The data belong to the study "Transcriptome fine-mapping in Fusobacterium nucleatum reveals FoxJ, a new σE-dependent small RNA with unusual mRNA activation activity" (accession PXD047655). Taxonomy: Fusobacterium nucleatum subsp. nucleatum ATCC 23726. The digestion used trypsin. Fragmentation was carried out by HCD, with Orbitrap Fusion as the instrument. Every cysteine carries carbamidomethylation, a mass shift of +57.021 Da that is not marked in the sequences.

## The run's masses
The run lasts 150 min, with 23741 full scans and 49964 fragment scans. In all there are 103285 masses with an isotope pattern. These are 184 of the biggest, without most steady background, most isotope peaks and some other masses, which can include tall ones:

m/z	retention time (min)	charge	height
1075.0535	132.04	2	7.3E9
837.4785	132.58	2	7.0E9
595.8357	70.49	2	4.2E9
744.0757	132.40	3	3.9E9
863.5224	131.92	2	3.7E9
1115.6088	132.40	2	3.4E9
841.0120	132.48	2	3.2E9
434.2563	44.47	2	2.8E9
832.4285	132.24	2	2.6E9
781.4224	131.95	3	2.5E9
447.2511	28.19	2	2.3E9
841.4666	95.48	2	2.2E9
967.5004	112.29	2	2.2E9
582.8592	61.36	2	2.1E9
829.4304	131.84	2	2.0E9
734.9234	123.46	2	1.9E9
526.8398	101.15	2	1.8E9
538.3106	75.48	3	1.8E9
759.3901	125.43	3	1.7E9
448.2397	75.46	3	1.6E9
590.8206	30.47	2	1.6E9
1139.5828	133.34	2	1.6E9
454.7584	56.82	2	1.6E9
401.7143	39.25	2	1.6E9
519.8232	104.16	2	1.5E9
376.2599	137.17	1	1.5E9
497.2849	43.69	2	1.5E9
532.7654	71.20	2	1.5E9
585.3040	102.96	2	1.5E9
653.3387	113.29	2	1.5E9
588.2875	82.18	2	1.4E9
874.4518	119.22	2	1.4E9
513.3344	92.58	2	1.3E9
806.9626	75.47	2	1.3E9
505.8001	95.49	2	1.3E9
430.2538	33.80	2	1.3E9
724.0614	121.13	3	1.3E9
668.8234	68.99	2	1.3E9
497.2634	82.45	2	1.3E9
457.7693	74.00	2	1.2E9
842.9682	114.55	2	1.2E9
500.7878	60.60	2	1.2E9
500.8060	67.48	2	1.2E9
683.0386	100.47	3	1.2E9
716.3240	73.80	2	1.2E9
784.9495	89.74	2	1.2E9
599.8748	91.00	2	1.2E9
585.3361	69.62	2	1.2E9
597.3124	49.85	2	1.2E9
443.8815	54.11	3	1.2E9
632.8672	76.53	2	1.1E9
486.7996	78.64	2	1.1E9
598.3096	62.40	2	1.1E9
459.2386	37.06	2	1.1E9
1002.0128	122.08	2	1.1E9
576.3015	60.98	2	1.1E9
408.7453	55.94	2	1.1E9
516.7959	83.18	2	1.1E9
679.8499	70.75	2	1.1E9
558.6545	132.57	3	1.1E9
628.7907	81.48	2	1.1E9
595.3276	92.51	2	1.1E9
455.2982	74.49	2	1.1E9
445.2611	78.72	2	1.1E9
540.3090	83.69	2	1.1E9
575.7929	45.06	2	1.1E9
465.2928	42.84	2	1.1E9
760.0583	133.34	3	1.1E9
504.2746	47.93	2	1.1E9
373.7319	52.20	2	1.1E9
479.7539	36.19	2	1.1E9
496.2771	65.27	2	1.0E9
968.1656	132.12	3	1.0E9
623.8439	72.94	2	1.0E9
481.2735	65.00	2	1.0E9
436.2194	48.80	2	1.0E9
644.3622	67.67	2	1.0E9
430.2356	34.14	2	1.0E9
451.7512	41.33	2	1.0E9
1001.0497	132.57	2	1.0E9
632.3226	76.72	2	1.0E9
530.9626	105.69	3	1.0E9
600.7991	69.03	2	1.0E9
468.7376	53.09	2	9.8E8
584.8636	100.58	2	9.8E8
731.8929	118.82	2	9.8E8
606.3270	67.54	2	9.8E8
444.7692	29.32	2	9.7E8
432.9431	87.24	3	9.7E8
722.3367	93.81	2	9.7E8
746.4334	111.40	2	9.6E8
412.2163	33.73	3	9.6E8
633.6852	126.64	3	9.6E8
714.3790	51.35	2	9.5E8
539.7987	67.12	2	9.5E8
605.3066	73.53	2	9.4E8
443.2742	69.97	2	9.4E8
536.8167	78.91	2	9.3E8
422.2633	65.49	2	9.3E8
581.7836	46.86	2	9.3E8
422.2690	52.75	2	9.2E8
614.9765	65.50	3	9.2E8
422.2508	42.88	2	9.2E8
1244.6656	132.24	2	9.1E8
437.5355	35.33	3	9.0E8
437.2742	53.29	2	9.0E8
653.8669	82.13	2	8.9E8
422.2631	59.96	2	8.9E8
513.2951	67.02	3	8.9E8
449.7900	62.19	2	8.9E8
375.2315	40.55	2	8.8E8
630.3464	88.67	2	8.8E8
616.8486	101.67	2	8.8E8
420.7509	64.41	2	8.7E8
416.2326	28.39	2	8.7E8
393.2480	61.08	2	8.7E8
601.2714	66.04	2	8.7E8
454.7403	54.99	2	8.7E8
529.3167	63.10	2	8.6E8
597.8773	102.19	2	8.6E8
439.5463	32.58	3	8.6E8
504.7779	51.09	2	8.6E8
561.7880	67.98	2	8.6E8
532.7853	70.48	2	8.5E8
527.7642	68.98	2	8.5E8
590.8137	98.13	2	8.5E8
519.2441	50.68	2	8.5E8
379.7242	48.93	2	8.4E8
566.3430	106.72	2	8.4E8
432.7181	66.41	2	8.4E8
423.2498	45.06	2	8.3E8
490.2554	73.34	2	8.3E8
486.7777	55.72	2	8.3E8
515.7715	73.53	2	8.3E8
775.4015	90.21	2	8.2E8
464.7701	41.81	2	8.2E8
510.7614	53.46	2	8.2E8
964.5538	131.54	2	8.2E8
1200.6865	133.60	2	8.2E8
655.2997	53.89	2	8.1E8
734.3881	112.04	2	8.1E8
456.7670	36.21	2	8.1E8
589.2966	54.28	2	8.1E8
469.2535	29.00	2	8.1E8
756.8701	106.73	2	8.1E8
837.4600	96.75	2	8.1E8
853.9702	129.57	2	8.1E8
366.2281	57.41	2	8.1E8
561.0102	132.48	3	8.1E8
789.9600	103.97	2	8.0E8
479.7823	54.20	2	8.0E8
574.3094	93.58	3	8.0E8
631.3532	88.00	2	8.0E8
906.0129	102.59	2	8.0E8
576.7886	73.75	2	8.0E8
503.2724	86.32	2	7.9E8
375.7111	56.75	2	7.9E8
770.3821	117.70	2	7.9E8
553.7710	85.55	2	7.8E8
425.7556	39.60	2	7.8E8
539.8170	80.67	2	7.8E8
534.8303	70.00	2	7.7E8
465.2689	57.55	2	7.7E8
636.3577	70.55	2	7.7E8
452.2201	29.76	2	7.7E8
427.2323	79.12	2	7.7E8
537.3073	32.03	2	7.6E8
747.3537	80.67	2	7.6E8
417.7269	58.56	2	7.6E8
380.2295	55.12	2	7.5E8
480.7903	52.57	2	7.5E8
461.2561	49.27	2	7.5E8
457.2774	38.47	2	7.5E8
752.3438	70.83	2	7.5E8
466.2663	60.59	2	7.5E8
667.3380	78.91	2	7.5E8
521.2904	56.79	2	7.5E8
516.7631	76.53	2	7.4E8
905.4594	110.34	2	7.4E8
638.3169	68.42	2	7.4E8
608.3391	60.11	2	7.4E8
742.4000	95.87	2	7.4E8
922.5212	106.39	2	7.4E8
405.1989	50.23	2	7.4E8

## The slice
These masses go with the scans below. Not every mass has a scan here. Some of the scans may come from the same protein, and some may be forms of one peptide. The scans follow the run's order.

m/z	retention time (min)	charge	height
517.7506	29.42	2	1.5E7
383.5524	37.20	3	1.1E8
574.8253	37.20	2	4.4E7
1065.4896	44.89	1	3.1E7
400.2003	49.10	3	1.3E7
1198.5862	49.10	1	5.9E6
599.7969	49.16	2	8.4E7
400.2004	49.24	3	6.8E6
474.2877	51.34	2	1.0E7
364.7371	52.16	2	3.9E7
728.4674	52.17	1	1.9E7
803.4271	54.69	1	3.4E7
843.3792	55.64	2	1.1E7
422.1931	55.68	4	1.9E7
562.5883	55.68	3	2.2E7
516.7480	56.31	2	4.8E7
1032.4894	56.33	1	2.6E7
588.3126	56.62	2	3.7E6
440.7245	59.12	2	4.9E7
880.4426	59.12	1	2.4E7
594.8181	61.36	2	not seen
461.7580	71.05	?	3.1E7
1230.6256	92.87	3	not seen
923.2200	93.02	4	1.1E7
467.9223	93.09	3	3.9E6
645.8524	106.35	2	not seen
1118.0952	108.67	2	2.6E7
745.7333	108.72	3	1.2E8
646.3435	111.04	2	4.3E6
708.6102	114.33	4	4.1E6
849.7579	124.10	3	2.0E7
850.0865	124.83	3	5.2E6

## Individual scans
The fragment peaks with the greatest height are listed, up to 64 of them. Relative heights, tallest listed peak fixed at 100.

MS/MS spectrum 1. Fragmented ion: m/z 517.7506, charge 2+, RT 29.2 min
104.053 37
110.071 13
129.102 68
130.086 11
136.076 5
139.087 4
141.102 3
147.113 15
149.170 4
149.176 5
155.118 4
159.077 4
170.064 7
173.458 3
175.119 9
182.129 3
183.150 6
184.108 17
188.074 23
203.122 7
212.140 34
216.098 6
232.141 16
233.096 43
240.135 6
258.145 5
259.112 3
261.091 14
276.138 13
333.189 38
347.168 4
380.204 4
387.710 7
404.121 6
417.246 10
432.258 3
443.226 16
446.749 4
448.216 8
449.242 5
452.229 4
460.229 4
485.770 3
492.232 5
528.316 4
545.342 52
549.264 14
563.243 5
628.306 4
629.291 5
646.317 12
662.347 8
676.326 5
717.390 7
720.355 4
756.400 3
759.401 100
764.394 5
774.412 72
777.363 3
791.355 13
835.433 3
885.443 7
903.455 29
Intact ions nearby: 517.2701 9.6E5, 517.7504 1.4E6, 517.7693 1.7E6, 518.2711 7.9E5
First choice: MEGGDLREK, probability 99%
Source protein: Isoleucine--tRNA ligase (ileS, Q8RH47)
Assignments:
104.053 → immonium M
129.102 → y1-H2O
130.086 → y1-NH3
147.113 → y1
233.096 → a2
258.145 → y2-H2O
261.091 → b2
387.710 → y7^2
432.258 → y3
443.226 → y8-H2O^2
452.229 → y8^2
528.316 → y4-NH3
545.342 → y4
717.390 → y6
756.400 → y7-H2O
774.412 → y7
885.443 → y8-H2O
903.455 → y8

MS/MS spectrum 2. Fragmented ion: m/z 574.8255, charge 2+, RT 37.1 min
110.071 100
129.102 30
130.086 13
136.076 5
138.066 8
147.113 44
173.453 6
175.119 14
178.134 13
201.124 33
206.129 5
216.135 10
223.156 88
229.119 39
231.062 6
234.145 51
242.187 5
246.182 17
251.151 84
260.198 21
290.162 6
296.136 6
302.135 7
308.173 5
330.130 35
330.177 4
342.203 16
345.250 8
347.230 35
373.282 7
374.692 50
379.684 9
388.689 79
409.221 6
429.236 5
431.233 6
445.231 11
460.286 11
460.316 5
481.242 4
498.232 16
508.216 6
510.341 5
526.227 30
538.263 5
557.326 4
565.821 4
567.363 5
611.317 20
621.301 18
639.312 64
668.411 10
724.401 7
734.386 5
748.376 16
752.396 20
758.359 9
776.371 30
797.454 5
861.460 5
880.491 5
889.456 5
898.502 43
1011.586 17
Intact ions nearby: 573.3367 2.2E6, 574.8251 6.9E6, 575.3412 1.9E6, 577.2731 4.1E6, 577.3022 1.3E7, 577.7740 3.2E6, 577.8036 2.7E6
First choice: HLTETGHILK, probability 99%
Source protein: Isoleucine--tRNA ligase (ileS, Q8RH47)
Assignments:
110.071 → immonium H
129.102 → y1-H2O
130.086 → y1-NH3
147.113 → y1
223.156 → a2
242.187 → y2-H2O
251.151 → b2
260.198 → y2
296.136 → internal TGH
308.173 → internal GHI
373.282 → y3
379.684 → b7-H2O^2
388.689 → b7^2
409.221 → internal TGHI
445.231 → b8^2
481.242 → b4
510.341 → y4
565.821 → p-H2O^2
567.363 → y5
611.317 → a6
621.301 → b6-H2O
639.312 → b6
668.411 → y6
748.376 → a7
758.359 → b7-H2O
776.371 → b7
797.454 → y7
861.460 → a8
880.491 → y8-H2O
889.456 → b8
898.502 → y8
1011.586 → y9

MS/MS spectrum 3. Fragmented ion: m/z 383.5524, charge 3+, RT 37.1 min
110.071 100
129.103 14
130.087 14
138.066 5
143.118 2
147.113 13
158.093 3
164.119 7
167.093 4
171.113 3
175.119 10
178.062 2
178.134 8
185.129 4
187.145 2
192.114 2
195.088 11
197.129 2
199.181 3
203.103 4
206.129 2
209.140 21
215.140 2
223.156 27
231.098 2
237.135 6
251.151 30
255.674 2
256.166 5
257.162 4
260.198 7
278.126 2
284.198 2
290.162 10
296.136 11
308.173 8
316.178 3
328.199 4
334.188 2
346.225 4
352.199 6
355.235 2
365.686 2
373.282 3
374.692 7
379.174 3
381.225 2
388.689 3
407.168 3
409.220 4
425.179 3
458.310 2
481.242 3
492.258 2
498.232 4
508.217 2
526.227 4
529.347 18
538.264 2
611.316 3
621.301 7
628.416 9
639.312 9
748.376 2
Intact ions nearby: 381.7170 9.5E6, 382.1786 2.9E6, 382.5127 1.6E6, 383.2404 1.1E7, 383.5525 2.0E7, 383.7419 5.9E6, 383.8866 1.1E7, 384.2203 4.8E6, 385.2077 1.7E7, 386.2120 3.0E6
Same neutral mass as scan 2, in a different charge state and at about the same time. The peaks in common include that scan's b2, b4, b6, b7^2, y1, y2 and y3.
First choice: HLTETGHILK, probability 99%
Source protein: Isoleucine--tRNA ligase (ileS, Q8RH47)
Assignments:
110.071 → immonium H
129.103 → y1-H2O
130.087 → y1-NH3
147.113 → y1
167.093 → internal GH-CO
187.145 → y3^2
195.088 → internal GH
197.129 → internal LT-H2O
203.103 → internal TE-CO
215.140 → internal LT
223.156 → a2
231.098 → internal TE
251.151 → b2
255.674 → y4^2
260.198 → y2
278.126 → internal TGH-H2O
296.136 → internal TGH
334.188 → b3-H2O
352.199 → b3
373.282 → y3
388.689 → b7^2
409.220 → internal TGHI
425.179 → internal ETGH
481.242 → b4
611.316 → a6
621.301 → b6-H2O
639.312 → b6
Likely also present: HVALAVR, 2+, precursor 383.24. Ions: y1 175.119, b2 237.135, b3 308.173, y4 458.310, y5 529.347, y6 628.416

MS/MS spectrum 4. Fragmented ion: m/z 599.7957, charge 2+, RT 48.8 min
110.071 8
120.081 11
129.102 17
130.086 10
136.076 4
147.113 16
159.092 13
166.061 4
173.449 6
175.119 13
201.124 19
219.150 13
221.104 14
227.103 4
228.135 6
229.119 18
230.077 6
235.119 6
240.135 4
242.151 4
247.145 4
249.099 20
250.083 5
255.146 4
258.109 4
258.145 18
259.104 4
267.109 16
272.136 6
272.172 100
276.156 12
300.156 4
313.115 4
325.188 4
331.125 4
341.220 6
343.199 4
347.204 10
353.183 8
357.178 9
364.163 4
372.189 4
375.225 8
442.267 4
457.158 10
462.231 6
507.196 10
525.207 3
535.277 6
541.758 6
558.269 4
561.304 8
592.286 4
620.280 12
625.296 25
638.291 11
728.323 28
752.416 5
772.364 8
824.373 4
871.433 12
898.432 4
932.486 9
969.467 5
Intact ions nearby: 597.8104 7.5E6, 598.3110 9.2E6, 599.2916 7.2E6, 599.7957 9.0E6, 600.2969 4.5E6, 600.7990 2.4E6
First choice: EHGSNIWVEK, probability 99%
Source protein: Isoleucine--tRNA ligase (ileS, Q8RH47)
Assignments:
110.071 → immonium H
129.102 → y1-H2O
130.086 → y1-NH3
147.113 → y1
159.092 → immonium W
249.099 → b2-H2O
258.145 → y2-H2O
259.104 → internal GSN
267.109 → b2
276.156 → y2
372.189 → internal GSNI
375.225 → y3
507.196 → b5-H2O
525.207 → b5
535.277 → y9^2
561.304 → y4
620.280 → b6-H2O
638.291 → b6
824.373 → b7
932.486 → y8
Likely also present: VEAGIPEDDPR, 2+, precursor 599.29. Ions: y1 175.119, b2 229.119, y2 272.172, b3 300.156, b4 357.178, y6 728.323, y8 898.432, y9 969.467

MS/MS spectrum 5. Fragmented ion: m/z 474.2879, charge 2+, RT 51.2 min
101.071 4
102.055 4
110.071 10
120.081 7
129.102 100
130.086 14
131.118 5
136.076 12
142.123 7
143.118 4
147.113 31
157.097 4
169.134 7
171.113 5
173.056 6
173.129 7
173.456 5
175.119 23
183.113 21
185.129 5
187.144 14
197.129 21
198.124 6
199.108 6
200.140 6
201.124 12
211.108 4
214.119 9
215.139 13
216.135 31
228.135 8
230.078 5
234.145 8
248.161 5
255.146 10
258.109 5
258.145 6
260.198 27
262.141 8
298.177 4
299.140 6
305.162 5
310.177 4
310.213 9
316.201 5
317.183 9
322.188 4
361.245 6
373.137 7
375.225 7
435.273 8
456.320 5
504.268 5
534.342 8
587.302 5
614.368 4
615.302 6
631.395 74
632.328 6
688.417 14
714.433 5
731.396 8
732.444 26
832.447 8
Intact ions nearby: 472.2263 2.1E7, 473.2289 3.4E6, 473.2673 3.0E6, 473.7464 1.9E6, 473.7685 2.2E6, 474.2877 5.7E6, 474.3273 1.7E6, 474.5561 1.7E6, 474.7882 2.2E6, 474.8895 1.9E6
First choice: SKTPVIFR, probability 99%
Source protein: Isoleucine--tRNA ligase (ileS, Q8RH47)
Assignments:
120.081 → immonium F
175.119 → y1
198.124 → b2-H2O
199.108 → b2-NH3
216.135 → b2
298.177 → internal TPV
305.162 → y2-NH3
310.213 → internal PVI
316.201 → y5^2
317.183 → b3
322.188 → y2
435.273 → y3
534.342 → y4
614.368 → y5-NH3
631.395 → y5
714.433 → y6-H2O
732.444 → y6

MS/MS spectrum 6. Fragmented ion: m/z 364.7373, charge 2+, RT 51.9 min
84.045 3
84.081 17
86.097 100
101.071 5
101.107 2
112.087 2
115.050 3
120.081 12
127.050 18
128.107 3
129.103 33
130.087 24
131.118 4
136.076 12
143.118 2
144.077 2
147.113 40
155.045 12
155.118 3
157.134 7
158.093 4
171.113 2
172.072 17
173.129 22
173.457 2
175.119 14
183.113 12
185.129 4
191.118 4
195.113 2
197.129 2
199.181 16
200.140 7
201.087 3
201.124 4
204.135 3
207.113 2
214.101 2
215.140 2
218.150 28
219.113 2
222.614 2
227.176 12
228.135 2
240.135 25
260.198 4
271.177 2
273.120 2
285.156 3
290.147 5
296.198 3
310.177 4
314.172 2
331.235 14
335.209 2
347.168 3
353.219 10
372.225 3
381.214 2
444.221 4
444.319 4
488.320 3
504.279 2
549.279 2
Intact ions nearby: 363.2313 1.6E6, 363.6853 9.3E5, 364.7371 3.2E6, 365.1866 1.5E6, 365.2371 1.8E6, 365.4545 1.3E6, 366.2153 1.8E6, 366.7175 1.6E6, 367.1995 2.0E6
First choice: GNLILAK, probability 98%
Source protein: Isoleucine--tRNA ligase (ileS, Q8RH47)
Assignments:
84.081 → immonium K-NH3
86.097 → immonium L/I
101.107 → immonium K
129.103 → y1-H2O
130.087 → y1-NH3
144.077 → a2
147.113 → y1
155.045 → b2-NH3
157.134 → internal LA-CO
172.072 → b2
185.129 → internal LA
199.181 → internal LI-CO
200.140 → y2-H2O
201.124 → y2-NH3
218.150 → y2
227.176 → internal LI
228.135 → internal NL
285.156 → b3
331.235 → y3
381.214 → b4-NH3
444.319 → y4

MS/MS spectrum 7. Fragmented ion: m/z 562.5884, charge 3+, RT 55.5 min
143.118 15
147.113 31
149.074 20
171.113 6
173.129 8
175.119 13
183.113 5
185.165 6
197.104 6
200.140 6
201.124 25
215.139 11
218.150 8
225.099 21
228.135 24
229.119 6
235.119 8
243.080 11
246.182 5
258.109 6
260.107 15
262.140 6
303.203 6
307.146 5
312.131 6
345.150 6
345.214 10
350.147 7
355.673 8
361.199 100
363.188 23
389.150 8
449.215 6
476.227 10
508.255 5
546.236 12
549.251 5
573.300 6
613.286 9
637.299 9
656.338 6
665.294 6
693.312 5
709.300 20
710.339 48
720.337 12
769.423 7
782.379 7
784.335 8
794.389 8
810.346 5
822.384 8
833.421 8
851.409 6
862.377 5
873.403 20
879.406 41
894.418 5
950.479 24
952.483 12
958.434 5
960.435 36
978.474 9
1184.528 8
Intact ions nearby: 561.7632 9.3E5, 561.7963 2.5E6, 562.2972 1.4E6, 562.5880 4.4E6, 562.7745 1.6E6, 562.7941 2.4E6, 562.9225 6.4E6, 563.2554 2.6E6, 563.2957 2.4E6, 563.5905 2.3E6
First choice: MQEISHSYPHDWR, probability 99%
Source protein: Isoleucine--tRNA ligase (ileS, Q8RH47)
Assignments:
175.119 → y1
243.080 → b2-NH3
260.107 → b2
307.146 → y4^2
312.131 → internal SHS
350.147 → internal PHD
355.673 → y5^2
361.199 → y2
389.150 → b3
476.227 → y3
549.251 → y8^2
613.286 → y4
693.312 → y5-NH3
709.300 → b6-NH3
710.339 → y5
873.403 → y6
960.435 → y7
1184.528 → y9
Likely also present: RMEEYLGVK, 2+, precursor 562.79. Ions: y1 147.113, y2 246.182, y3 303.203, b4 546.236, b6 822.384, b7 879.406, b8 978.474

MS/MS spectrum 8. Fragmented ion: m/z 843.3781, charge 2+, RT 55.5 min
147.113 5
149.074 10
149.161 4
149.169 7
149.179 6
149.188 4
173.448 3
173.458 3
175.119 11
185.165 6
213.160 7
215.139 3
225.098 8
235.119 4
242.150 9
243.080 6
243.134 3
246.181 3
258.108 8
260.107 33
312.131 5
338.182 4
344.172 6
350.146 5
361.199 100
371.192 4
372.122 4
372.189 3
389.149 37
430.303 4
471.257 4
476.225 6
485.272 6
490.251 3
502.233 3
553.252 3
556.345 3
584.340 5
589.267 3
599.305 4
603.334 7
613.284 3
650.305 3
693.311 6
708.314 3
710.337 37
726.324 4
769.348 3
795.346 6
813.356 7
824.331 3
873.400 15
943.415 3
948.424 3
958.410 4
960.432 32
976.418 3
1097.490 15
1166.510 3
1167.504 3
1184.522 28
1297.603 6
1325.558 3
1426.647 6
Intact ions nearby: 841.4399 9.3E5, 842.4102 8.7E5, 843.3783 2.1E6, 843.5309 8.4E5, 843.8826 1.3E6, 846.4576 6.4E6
Same neutral mass as scan 7, in a different charge state and at about the same time. Shared peaks include that scan's y1, y2, y3, y4, y5, y6, y7 and y9.
First choice: MQEISHSYPHDWR, probability 99%
Source protein: Isoleucine--tRNA ligase (ileS, Q8RH47)
Assignments:
175.119 → y1
215.139 → internal EI-CO
225.098 → internal SH
235.119 → internal PH
243.080 → b2-NH3
243.134 → internal EI
258.108 → internal QE
260.107 → b2
312.131 → internal SHS
338.182 → internal ISH
344.172 → y2-NH3
350.146 → internal PHD
361.199 → y2
371.192 → internal QEI
372.122 → b3-NH3
389.149 → b3
476.225 → y3
502.233 → b4
589.267 → b5
613.284 → y4
693.311 → y5-NH3
708.314 → b6-H2O
710.337 → y5
726.324 → b6
769.348 → y12-NH3^2
795.346 → b7-H2O
813.356 → b7
873.400 → y6
948.424 → a8
958.410 → b8-H2O
960.432 → y7
976.418 → b8
1097.490 → y8
1166.510 → y9-H2O
1167.504 → y9-NH3
1184.522 → y9
1297.603 → y10
1325.558 → b11
1426.647 → y11

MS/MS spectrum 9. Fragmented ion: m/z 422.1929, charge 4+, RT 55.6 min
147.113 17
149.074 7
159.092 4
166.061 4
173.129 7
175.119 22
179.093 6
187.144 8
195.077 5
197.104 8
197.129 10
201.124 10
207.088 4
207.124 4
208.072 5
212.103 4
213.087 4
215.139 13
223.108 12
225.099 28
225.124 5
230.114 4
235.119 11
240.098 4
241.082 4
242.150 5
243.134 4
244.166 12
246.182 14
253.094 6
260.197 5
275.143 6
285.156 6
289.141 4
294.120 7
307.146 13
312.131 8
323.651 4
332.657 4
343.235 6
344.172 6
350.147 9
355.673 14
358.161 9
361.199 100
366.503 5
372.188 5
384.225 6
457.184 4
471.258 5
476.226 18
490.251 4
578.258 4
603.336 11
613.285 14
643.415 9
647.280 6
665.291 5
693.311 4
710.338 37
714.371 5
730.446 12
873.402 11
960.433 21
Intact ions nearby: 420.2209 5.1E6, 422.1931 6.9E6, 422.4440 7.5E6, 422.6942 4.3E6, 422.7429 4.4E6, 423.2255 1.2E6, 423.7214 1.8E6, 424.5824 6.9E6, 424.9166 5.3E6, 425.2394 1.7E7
The same neutral mass as scan 8, at another charge and at about the same time. The peaks in common include scan 8's y1, y2, y3, y4, y5, y6 and y7.
First choice: MQEISHSYPHDWR, probability 99%
Source protein: Isoleucine--tRNA ligase (ileS, Q8RH47)
Assignments:
159.092 → immonium W
173.129 → internal IS-CO
175.119 → y1
197.104 → internal SH-CO
201.124 → internal IS
207.088 → internal SH-H2O
207.124 → internal PH-CO
215.139 → internal EI-CO
225.099 → internal SH
225.124 → internal EI-H2O
235.119 → internal PH
243.134 → internal EI
253.094 → internal HD
294.120 → internal SHS-H2O
307.146 → y4^2
312.131 → internal SHS
344.172 → y2-NH3
350.147 → internal PHD
355.673 → y5^2
361.199 → y2
366.503 → y8^3
476.226 → y3
613.285 → y4
693.311 → y5-NH3
710.338 → y5
873.402 → y6
960.433 → y7

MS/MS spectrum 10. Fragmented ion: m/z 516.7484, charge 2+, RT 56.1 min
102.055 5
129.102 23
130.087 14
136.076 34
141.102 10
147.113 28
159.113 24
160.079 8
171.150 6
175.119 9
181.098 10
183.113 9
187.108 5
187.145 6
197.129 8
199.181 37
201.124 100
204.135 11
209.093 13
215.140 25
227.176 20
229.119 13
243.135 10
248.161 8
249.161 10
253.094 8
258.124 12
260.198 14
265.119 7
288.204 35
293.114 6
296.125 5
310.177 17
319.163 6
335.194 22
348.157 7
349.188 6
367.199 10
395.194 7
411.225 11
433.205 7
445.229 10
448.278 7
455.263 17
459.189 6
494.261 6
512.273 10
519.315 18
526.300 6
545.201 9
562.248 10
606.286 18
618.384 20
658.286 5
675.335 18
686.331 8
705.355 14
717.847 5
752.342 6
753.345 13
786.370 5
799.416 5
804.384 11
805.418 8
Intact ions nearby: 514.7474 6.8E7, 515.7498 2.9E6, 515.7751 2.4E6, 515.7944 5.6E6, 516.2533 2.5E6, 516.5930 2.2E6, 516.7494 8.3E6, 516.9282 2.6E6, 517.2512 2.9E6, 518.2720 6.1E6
First choice: DLEYTTYK, probability 99%
Source protein: Isoleucine--tRNA ligase (ileS, Q8RH47)
Assignments:
102.055 → immonium E
129.102 → y1-H2O
130.087 → y1-NH3
136.076 → immonium Y
147.113 → y1
201.124 → a2
229.119 → b2
310.177 → y2
411.225 → y3
494.261 → y4-H2O
512.273 → y4
675.335 → y5
786.370 → y6-H2O
804.384 → y6
Likely also present: MTLCAPGGPK, 2+, precursor 516.25. Ions: y5 455.263, y6 526.300, y7 686.331, y8 799.416

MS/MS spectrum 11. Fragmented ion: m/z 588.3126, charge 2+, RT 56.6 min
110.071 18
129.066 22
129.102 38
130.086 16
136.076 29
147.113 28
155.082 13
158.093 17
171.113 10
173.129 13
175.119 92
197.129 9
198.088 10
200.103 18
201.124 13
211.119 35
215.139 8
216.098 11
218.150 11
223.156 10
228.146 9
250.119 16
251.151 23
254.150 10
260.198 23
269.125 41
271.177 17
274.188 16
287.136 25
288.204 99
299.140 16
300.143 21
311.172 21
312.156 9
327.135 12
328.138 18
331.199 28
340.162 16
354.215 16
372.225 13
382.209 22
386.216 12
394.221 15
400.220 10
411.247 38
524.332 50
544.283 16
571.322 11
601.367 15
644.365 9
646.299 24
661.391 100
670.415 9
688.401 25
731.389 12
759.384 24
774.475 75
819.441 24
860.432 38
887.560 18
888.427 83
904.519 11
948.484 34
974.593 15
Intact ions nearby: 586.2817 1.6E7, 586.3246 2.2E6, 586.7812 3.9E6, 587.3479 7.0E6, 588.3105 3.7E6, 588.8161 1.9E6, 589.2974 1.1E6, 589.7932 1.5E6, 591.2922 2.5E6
First choice: AREMSALEIR, probability 99%
Source protein: Isoleucine--tRNA ligase (ileS, Q8RH47)
Assignments:
158.093 → y1-NH3
175.119 → y1
211.119 → b2-NH3
228.146 → b2
271.177 → y2-NH3
288.204 → y2
340.162 → b3-NH3
400.220 → y3-NH3
544.283 → y9-NH3^2
601.367 → y5
646.299 → b6
688.401 → y6
731.389 → a7
759.384 → b7
819.441 → y7
860.432 → a8
888.427 → b8
948.484 → y8
Likely also present: AGASIIHLHVR, 2+, precursor 587.35. Ions: b2 129.066, b3 200.103, y2 274.188, b4 287.136, y3 411.247, y4 524.332, y5 661.391, y6 774.475, y7 887.560, y8 974.593

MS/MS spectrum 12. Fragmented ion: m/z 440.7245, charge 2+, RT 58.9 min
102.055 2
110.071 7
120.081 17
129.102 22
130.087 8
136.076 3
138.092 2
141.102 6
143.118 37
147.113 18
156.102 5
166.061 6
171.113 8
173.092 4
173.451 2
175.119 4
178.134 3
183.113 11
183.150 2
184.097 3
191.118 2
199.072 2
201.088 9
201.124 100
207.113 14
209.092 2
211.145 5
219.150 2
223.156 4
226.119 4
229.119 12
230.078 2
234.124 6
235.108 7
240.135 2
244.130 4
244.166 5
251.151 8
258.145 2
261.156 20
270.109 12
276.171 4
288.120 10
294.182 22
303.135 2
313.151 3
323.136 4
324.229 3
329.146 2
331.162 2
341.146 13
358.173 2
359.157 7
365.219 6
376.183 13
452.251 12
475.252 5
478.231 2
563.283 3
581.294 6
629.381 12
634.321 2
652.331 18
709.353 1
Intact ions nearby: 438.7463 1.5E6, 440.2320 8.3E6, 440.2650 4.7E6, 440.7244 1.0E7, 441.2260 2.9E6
First choice: DLAESAFK, probability 99%
Source protein: Isoleucine--tRNA ligase (ileS, Q8RH47)
Assignments:
102.055 → immonium E
120.081 → immonium F
129.102 → y1-H2O
130.087 → y1-NH3
147.113 → y1
173.092 → internal AE-CO
201.088 → internal AE
201.124 → a2
229.119 → b2
270.109 → internal AES-H2O
276.171 → y2-H2O
288.120 → internal AES
294.182 → y2
359.157 → internal AESA
365.219 → y3
452.251 → y4
563.283 → y5-H2O
581.294 → y5
634.321 → y6-H2O
652.331 → y6

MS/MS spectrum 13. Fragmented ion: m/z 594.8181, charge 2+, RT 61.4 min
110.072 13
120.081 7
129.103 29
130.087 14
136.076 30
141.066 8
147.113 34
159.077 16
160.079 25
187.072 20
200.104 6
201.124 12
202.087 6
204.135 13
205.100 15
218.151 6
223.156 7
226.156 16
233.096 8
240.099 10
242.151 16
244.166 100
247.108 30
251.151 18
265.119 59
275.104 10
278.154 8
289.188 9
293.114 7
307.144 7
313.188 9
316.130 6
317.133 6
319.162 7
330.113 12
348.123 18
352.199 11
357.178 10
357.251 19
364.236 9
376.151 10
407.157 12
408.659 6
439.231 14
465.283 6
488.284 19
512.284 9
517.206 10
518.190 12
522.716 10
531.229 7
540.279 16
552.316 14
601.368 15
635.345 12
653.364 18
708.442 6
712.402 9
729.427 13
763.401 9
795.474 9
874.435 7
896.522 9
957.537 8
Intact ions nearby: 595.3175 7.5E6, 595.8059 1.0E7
First choice: EYTSTLHLPK, probability 99%
Source protein: Isoleucine--tRNA ligase (ileS, Q8RH47)
Assignments:
110.072 → immonium H
129.103 → y1-H2O
130.087 → y1-NH3
136.076 → immonium Y
147.113 → y1
226.156 → y2-H2O
244.166 → y2
265.119 → a2
275.104 → b2-H2O
293.114 → b2
352.199 → internal TLH
357.251 → y3
364.236 → internal LHL
376.151 → b3-H2O
439.231 → internal STLH
465.283 → internal TLHL
708.442 → y6
795.474 → y7
896.522 → y8
Likely also present: MTDIQIAQAAK, 2+, precursor 595.32. Ions: y2 218.151, b2 233.096, y3 289.188, b3 348.123, y5 488.284, y6 601.368, y7 729.427, y9 957.537

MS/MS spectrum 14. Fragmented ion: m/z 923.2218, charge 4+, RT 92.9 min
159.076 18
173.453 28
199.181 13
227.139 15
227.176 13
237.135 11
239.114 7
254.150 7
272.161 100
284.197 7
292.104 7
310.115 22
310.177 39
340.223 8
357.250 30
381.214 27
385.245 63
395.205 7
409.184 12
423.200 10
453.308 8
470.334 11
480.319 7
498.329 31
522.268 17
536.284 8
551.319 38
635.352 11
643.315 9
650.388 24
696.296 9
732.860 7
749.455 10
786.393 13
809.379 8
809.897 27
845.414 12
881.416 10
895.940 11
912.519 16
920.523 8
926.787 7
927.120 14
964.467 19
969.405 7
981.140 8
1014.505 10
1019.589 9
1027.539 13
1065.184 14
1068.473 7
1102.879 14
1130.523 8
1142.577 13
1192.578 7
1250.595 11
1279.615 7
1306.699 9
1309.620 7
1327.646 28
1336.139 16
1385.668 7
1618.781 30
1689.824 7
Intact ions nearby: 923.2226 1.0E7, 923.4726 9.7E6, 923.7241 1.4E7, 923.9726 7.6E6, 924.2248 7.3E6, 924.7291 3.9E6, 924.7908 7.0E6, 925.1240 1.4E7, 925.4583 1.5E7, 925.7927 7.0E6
First choice: TGLIILGDHVTADAGTGAVHTAPGHGQDDYVVGLAYK, probability 99%
Source protein: Isoleucine--tRNA ligase (ileS, Q8RH47)
Assignments:
159.076 → b2
199.181 → internal LI-CO
227.176 → internal LI
237.135 → internal HV
239.114 → internal HT
254.150 → b3-H2O
272.161 → b3
284.197 → internal GLI
310.115 → internal GDH
310.177 → y2
357.250 → a4
381.214 → y3
385.245 → b4
409.184 → internal GDHV
423.200 → internal LGDH
470.334 → a5
480.319 → b5-H2O
498.329 → b5
551.319 → y5
643.315 → y18^3
650.388 → y6
732.860 → y13^2
749.455 → y7
809.897 → y15^2
845.414 → y16^2
895.940 → y17^2
912.519 → y8
920.523 → b9
926.787 → b29^3
927.120 → b29^3 M+1
964.467 → y18^2
981.140 → b30^3
1019.589 → b10
1027.539 → y9
1142.577 → y10
1192.578 → y24^2
1306.699 → b13
1327.646 → y12
1336.139 → y27^2
1385.668 → y28^2
1618.781 → y15
1689.824 → y16

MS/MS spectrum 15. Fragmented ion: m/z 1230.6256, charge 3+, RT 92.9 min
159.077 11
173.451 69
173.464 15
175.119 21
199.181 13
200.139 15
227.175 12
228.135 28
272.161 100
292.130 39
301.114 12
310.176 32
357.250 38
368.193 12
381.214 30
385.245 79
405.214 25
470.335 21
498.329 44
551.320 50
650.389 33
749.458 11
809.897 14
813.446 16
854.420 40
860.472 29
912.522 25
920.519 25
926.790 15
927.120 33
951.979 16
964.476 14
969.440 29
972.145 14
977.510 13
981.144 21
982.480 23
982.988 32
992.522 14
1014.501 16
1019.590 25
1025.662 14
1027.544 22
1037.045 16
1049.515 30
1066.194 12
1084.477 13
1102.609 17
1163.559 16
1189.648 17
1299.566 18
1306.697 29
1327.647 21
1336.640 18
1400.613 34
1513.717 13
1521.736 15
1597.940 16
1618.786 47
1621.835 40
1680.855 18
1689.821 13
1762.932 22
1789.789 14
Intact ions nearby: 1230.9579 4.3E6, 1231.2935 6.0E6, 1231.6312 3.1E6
Same neutral mass as scan 14, at another charge and at about the same time. Shared peaks include that scan's y7, y8, y9, y12, y15, y15^2, y16 and y18^2.
First choice: TGLIILGDHVTADAGTGAVHTAPGHGQDDYVVGLAYK, probability 99%
Source protein: Isoleucine--tRNA ligase (ileS, Q8RH47)
Assignments:
159.077 → b2
199.181 → internal LI-CO
227.175 → internal LI
228.135 → internal GAV
272.161 → b3
301.114 → internal GQD
310.176 → y2
357.250 → a4
381.214 → y3
385.245 → b4
405.214 → internal GLAY
470.335 → a5
498.329 → b5
551.320 → y5
650.389 → y6
749.458 → y7
809.897 → y15^2
912.522 → y8
920.519 → b9
964.476 → y18^2
1019.590 → b10
1027.544 → y9
1049.515 → y20^2
1306.697 → b13
1327.647 → y12
1521.736 → y14
1618.786 → y15
1689.821 → y16
1762.932 → b19

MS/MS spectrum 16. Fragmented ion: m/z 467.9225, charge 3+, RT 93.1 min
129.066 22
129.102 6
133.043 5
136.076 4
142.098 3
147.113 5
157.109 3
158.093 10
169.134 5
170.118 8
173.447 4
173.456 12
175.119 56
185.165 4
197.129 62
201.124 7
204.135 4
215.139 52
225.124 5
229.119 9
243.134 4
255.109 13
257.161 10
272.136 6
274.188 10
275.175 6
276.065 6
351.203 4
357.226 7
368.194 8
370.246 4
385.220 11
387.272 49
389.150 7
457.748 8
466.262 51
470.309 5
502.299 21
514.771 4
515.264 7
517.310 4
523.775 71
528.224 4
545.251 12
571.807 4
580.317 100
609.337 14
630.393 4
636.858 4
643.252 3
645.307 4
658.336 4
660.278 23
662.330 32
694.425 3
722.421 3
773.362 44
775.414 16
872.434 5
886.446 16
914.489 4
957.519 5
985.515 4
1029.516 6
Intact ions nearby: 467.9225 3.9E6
First choice: EILDRICDLVR, probability 99%
Source protein: Isoleucine--tRNA ligase (ileS, Q8RH47)
Assignments:
133.043 → immonium C(cam)
157.109 → y1-H2O
158.093 → y1-NH3
175.119 → y1
201.124 → internal LD-CO
215.139 → a2
225.124 → b2-H2O
229.119 → internal LD
243.134 → b2
257.161 → y2-NH3
272.136 → internal DR
274.188 → y2
276.065 → internal CD
370.246 → y3-NH3
385.220 → internal LDR
387.272 → y3
389.150 → internal ICD
457.748 → y7-NH3^2
466.262 → y7^2
502.299 → y4
514.771 → y8-H2O^2
515.264 → y8-NH3^2
523.775 → y8^2
545.251 → internal DRIC
571.807 → y9-NH3^2
580.317 → y9^2
609.337 → b5-H2O
636.858 → y10^2
645.307 → y5-NH3
662.330 → y5
722.421 → b6-H2O
775.414 → y6
914.489 → y7-NH3
1029.516 → y8-NH3

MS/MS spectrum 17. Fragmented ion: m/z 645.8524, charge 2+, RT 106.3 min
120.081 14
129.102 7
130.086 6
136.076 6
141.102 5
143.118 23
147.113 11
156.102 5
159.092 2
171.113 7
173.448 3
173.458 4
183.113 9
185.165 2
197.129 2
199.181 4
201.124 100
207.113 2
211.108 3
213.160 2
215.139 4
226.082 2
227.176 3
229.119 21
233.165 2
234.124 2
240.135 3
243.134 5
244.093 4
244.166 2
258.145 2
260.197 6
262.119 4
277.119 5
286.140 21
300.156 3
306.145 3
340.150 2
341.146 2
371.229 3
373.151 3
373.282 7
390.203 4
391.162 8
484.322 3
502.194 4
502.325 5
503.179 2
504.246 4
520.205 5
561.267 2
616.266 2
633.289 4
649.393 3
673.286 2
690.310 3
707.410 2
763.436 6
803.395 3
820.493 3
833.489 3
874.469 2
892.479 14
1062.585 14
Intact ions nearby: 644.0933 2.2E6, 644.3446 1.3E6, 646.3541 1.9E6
First choice: DIGIENFELIK, probability 99%
Source protein: Isoleucine--tRNA ligase (ileS, Q8RH47)
Assignments:
120.081 → immonium F
129.102 → y1-H2O
130.086 → y1-NH3
143.118 → internal IG-CO
147.113 → y1
171.113 → internal IG
199.181 → internal LI-CO
201.124 → a2
211.108 → b2-H2O
215.139 → internal IE-CO
226.082 → internal EN-H2O
227.176 → internal LI
229.119 → b2
234.124 → internal NF-CO
243.134 → internal IE
244.093 → internal EN
258.145 → a3
260.197 → y2
262.119 → internal NF
277.119 → internal FE
286.140 → b3
300.156 → internal GIE
373.151 → internal ENF-H2O
373.282 → y3
390.203 → internal FEL
391.162 → internal ENF
502.325 → y4
504.246 → internal IENF
520.205 → internal ENFE
649.393 → y5
763.436 → y6
874.469 → y7-H2O
892.479 → y7
1062.585 → y9

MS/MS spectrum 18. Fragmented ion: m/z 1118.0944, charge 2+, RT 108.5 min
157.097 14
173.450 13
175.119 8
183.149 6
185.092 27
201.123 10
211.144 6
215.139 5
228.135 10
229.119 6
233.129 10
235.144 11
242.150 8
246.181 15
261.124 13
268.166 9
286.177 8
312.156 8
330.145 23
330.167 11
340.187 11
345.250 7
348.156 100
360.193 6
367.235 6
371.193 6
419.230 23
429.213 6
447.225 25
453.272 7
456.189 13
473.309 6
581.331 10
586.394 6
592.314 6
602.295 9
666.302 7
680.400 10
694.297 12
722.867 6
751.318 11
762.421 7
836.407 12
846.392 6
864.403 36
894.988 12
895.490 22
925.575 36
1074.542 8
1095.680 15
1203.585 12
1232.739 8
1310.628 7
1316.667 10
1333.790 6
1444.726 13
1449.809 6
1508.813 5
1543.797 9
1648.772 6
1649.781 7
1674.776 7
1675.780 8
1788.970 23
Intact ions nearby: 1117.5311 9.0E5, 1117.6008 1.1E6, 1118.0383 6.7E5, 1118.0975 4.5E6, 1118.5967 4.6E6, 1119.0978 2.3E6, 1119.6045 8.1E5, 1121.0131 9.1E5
First choice: SPYVPGWDTHGLPIELQVVK, probability 99%
Source protein: Isoleucine--tRNA ligase (ileS, Q8RH47)
Assignments:
157.097 → a2
183.149 → internal LP-CO
185.092 → b2
211.144 → internal LP
228.135 → internal QV
233.129 → internal PY-CO
242.150 → internal LQ
246.181 → y2
261.124 → internal PY
268.166 → internal GLP
330.145 → b3-H2O
340.187 → internal PIE
345.250 → y3
348.156 → b3
360.193 → internal PYV
371.193 → internal ELQ
419.230 → a4
429.213 → b4-H2O
447.225 → b4
453.272 → internal LPIE
456.189 → internal PGWD
473.309 → y4
581.331 → internal PIELQ
586.394 → y5
680.400 → internal PIELQV
694.297 → internal PGWDTH
894.988 → y16^2
895.490 → y16^2 M+1
925.575 → y8
1095.680 → y10
1232.739 → y11
1310.628 → b12
1333.790 → y12
1788.970 → y16

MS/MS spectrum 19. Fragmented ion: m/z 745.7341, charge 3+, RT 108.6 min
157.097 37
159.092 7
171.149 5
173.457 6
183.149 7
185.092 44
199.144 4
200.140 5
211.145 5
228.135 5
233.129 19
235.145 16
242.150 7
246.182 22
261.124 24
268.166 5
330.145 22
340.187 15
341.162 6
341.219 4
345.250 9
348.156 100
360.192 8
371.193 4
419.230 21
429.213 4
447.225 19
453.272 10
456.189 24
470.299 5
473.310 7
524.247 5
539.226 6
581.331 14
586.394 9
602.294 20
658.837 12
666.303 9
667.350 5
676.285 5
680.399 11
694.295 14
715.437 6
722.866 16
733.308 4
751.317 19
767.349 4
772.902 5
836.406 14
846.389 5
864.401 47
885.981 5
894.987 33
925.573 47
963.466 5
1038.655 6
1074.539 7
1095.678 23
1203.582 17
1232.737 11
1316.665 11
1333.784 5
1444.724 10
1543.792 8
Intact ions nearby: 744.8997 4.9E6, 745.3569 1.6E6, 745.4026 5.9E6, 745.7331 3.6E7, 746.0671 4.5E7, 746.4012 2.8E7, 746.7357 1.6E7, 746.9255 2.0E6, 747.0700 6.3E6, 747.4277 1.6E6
The same neutral mass as scan 18, in a different charge state and at about the same time. Shared peaks include scan 18's y3, y4, y5, y8, y10, y11, y12 and y16^2.
First choice: SPYVPGWDTHGLPIELQVVK, probability 99%
Source protein: Isoleucine--tRNA ligase (ileS, Q8RH47)
Assignments:
157.097 → a2
159.092 → immonium W
171.149 → internal VV-CO
183.149 → internal LP-CO
185.092 → b2
199.144 → internal VV
200.140 → internal QV-CO
211.145 → internal LP
228.135 → internal QV
233.129 → internal PY-CO
242.150 → internal LQ
246.182 → y2
261.124 → internal PY
268.166 → internal GLP
330.145 → b3-H2O
340.187 → internal PIE
341.162 → internal PGW
341.219 → internal LQV
345.250 → y3
348.156 → b3
360.192 → internal PYV
371.193 → internal ELQ
419.230 → a4
429.213 → b4-H2O
447.225 → b4
453.272 → internal LPIE
456.189 → internal PGWD
473.310 → y4
581.331 → internal PIELQ
586.394 → y5
680.399 → internal PIELQV
694.295 → internal PGWDTH
715.437 → y6
885.981 → y16-H2O^2
894.987 → y16^2
925.573 → y8
1038.655 → y9
1095.678 → y10
1232.737 → y11
1333.784 → y12

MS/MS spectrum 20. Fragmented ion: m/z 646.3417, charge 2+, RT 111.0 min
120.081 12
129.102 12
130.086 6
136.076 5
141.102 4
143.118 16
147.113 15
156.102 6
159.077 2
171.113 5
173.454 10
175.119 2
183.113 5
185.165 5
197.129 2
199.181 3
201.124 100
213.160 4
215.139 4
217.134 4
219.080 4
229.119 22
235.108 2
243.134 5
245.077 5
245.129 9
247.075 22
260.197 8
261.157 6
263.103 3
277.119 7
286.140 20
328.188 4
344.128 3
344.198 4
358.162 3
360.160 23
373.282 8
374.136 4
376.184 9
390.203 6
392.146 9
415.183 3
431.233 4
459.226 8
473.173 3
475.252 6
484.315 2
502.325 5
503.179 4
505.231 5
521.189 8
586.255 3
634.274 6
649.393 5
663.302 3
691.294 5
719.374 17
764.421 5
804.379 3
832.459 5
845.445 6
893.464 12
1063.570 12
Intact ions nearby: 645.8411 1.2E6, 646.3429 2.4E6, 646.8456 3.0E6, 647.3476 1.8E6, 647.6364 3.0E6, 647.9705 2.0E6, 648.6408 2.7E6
Relative to scan 17, the neutral mass is about 0.98 Da heavier. The peaks in common include that scan's b2, b3, y1, y2, y3, y4 and y5. Moved by the same mass: scan 17's y6 to 764.421, y7 to 893.464, y9 to 1063.570.
First choice: DIGIEN(+0.98)FELIK, probability 99%
Source protein: Isoleucine--tRNA ligase (ileS, Q8RH47)
Assignments:
120.081 → immonium F
129.102 → y1-H2O
130.086 → y1-NH3
143.118 → internal IG-CO
147.113 → y1
171.113 → internal IG
201.124 → a2
215.139 → internal IE-CO
229.119 → b2
235.108 → internal N(+0.98)F-CO
243.134 → internal IE
245.077 → internal EN(+0.98)
260.197 → y2
263.103 → internal N(+0.98)F
277.119 → internal FE
286.140 → b3
358.162 → internal IEN(+0.98)
373.282 → y3
374.136 → internal EN(+0.98)F-H2O
390.203 → internal FEL
392.146 → internal EN(+0.98)F
415.183 → internal GIEN(+0.98)
484.315 → y4-H2O
502.325 → y4
505.231 → internal IEN(+0.98)F
521.189 → internal EN(+0.98)FE
649.393 → y5
764.421 → y6
893.464 → y7
1063.570 → y9

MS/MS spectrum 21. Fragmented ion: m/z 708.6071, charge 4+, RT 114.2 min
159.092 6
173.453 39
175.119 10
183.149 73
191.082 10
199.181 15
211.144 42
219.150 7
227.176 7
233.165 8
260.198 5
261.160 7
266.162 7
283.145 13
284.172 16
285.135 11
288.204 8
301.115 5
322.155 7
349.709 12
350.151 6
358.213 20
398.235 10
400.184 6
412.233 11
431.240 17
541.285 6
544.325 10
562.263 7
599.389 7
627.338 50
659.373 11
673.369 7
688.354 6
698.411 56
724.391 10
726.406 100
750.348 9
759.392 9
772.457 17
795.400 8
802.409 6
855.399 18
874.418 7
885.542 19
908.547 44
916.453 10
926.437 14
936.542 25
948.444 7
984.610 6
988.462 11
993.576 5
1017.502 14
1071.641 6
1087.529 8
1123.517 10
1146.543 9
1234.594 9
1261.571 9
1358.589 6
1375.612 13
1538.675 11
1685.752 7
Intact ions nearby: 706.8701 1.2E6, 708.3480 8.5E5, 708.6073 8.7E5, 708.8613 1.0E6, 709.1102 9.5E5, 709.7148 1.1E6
First choice: QRVWGVPIPIFYNDETNEEIFHK, probability 98%
Source protein: Isoleucine--tRNA ligase (ileS, Q8RH47)
Assignments:
159.092 → immonium W
266.162 → y2-H2O
284.172 → y2
358.213 → internal PIF
412.233 → b7^2
431.240 → y3
544.325 → y4
627.338 → b5
673.369 → y5
698.411 → a6
726.406 → b6
750.348 → internal PIFYND
802.409 → y6
908.547 → a8
916.453 → y7
936.542 → b8
948.444 → y15^2
1017.502 → y8
1146.543 → y9
1261.571 → y10
1358.589 → y11-NH3
1375.612 → y11
1538.675 → y12
1685.752 → y13

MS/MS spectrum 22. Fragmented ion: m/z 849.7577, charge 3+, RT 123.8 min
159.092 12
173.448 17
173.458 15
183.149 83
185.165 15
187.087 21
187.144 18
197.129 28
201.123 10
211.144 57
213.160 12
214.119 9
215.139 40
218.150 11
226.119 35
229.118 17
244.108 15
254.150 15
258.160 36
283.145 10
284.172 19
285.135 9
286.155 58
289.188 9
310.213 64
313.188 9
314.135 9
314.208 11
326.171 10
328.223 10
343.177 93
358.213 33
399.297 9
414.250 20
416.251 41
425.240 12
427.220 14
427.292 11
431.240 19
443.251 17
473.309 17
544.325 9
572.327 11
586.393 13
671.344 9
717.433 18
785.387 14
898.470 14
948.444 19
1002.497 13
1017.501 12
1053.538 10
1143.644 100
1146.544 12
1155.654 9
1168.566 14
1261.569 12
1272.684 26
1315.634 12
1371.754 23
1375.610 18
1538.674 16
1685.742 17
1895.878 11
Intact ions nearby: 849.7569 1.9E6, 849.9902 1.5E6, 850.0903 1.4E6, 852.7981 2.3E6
Compared with scan 21, the neutral mass is about 284.15 Da lighter. The peaks in common include that scan's y4, y8, y9, y10, y11, y12, y13 and y15^2.
First choice: VWGVPIPIFYNDETNEEIFHK, probability 99%
Source protein: Isoleucine--tRNA ligase (ileS, Q8RH47)
Assignments:
159.092 → immonium W
254.150 → internal GVP
258.160 → a2
284.172 → y2
286.155 → b2
310.213 → internal VPI
343.177 → b3
358.213 → internal PIF
431.240 → y3
544.325 → y4
785.387 → y6-NH3
948.444 → y15^2
1017.501 → y8
1146.544 → y9
1261.569 → y10
1375.610 → y11
1538.674 → y12
1685.742 → y13
1895.878 → y15

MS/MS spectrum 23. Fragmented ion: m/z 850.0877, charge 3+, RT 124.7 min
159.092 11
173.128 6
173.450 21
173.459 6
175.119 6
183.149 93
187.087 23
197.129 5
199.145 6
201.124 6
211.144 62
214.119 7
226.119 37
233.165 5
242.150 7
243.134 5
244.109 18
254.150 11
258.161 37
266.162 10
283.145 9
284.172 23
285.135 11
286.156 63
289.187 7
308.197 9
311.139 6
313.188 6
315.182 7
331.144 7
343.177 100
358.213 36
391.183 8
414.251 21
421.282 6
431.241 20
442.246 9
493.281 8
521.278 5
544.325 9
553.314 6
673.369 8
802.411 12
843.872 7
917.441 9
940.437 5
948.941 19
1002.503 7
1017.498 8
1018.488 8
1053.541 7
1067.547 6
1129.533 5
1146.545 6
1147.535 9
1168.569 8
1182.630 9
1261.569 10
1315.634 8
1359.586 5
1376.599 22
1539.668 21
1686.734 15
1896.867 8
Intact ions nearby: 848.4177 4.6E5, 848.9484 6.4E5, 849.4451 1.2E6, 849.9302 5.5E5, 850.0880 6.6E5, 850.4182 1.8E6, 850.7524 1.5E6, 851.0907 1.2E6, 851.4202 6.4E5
Compared with scan 22, this peptide measures about 0.99 Da heavier. Recurring here: scan 22's b2, b3, y2, y3 and y4. Shifted by that mass: scan 22's y8 to 1018.488, y9 to 1147.535, y11 to 1376.599, y12 to 1539.668, y13 to 1686.734.
First choice: VWGVPIPIFYNDETN(+0.98)EEIFHK, probability 80% or VWGVPIPIFYN(+0.98)DETNEEIFHK, probability 15%
Same sequence; the site is what is uncertain.
Source protein: Isoleucine--tRNA ligase (ileS, Q8RH47)
Assignments for the leading candidate:
159.092 → immonium W
183.149 → internal PI-CO
197.129 → internal VP
211.144 → internal PI
243.134 → internal EI
244.109 → internal WG
254.150 → internal GVP
258.161 → a2
266.162 → y2-H2O
283.145 → internal FY-CO
284.172 → y2
285.135 → internal FH
286.156 → b2
308.197 → internal PIP
311.139 → internal FY
315.182 → a3
343.177 → b3
358.213 → internal PIF
414.251 → a4
421.282 → internal PIPI
431.241 → y3
442.246 → b4
521.278 → internal PIFY
544.325 → y4
673.369 → y5
802.411 → y6
843.872 → y13^2
917.441 → y7
948.941 → y15^2
1018.488 → y8
1147.535 → y9
1376.599 → y11
1539.668 → y12
1686.734 → y13
1896.867 → y15

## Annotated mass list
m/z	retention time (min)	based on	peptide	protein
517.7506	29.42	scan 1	MEGGDLREK	ileS
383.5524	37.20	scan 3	HLTETGHILK	ileS
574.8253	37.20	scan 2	HLTETGHILK	ileS
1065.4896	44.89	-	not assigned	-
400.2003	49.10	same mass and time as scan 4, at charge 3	EHGSNIWVEK	ileS
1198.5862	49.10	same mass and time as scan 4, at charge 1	EHGSNIWVEK	ileS
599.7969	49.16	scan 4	EHGSNIWVEK	ileS
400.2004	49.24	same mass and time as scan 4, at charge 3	EHGSNIWVEK	ileS
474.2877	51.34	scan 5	SKTPVIFR	ileS
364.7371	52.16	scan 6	GNLILAK	ileS
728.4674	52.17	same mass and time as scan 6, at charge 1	GNLILAK	ileS
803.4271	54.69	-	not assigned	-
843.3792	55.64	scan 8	MQEISHSYPHDWR	ileS
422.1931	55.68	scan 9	MQEISHSYPHDWR	ileS
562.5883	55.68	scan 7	MQEISHSYPHDWR	ileS
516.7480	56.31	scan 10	DLEYTTYK	ileS
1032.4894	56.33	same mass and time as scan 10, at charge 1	DLEYTTYK	ileS
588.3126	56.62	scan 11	AREMSALEIR	ileS
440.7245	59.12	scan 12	DLAESAFK	ileS
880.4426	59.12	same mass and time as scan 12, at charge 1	DLAESAFK	ileS
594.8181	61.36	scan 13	EYTSTLHLPK	ileS
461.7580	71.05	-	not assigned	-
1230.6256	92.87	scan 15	TGLIILGDHVTADAGTGAVHTAPGHGQDDYVVGLAYK	ileS
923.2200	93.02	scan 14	TGLIILGDHVTADAGTGAVHTAPGHGQDDYVVGLAYK	ileS
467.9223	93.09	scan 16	EILDRICDLVR	ileS
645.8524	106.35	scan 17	DIGIENFELIK	ileS
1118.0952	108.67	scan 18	SPYVPGWDTHGLPIELQVVK	ileS
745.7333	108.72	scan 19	SPYVPGWDTHGLPIELQVVK	ileS
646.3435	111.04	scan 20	DIGIEN(+0.98)FELIK	ileS
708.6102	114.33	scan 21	QRVWGVPIPIFYNDETNEEIFHK	ileS
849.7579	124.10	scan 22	VWGVPIPIFYNDETNEEIFHK	ileS
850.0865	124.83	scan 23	VWGVPIPIFYNDETN(+0.98)EEIFHK (site uncertain)	ileS

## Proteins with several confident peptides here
- Scans 1, 2, 3, 4, 5, 6, 7, 8, 9, 10, 11, 12, 13, 14, 15, 16, 17, 18, 19, 20, 21, 22 and 23: 16 peptides of Isoleucine--tRNA ligase (ileS, Q8RH47). These scans cover residues 5-14, 91-110, 117-126, 267-292, 298-305, 312-348, 384-414, 423-431 and 465-508 of its 933 residues.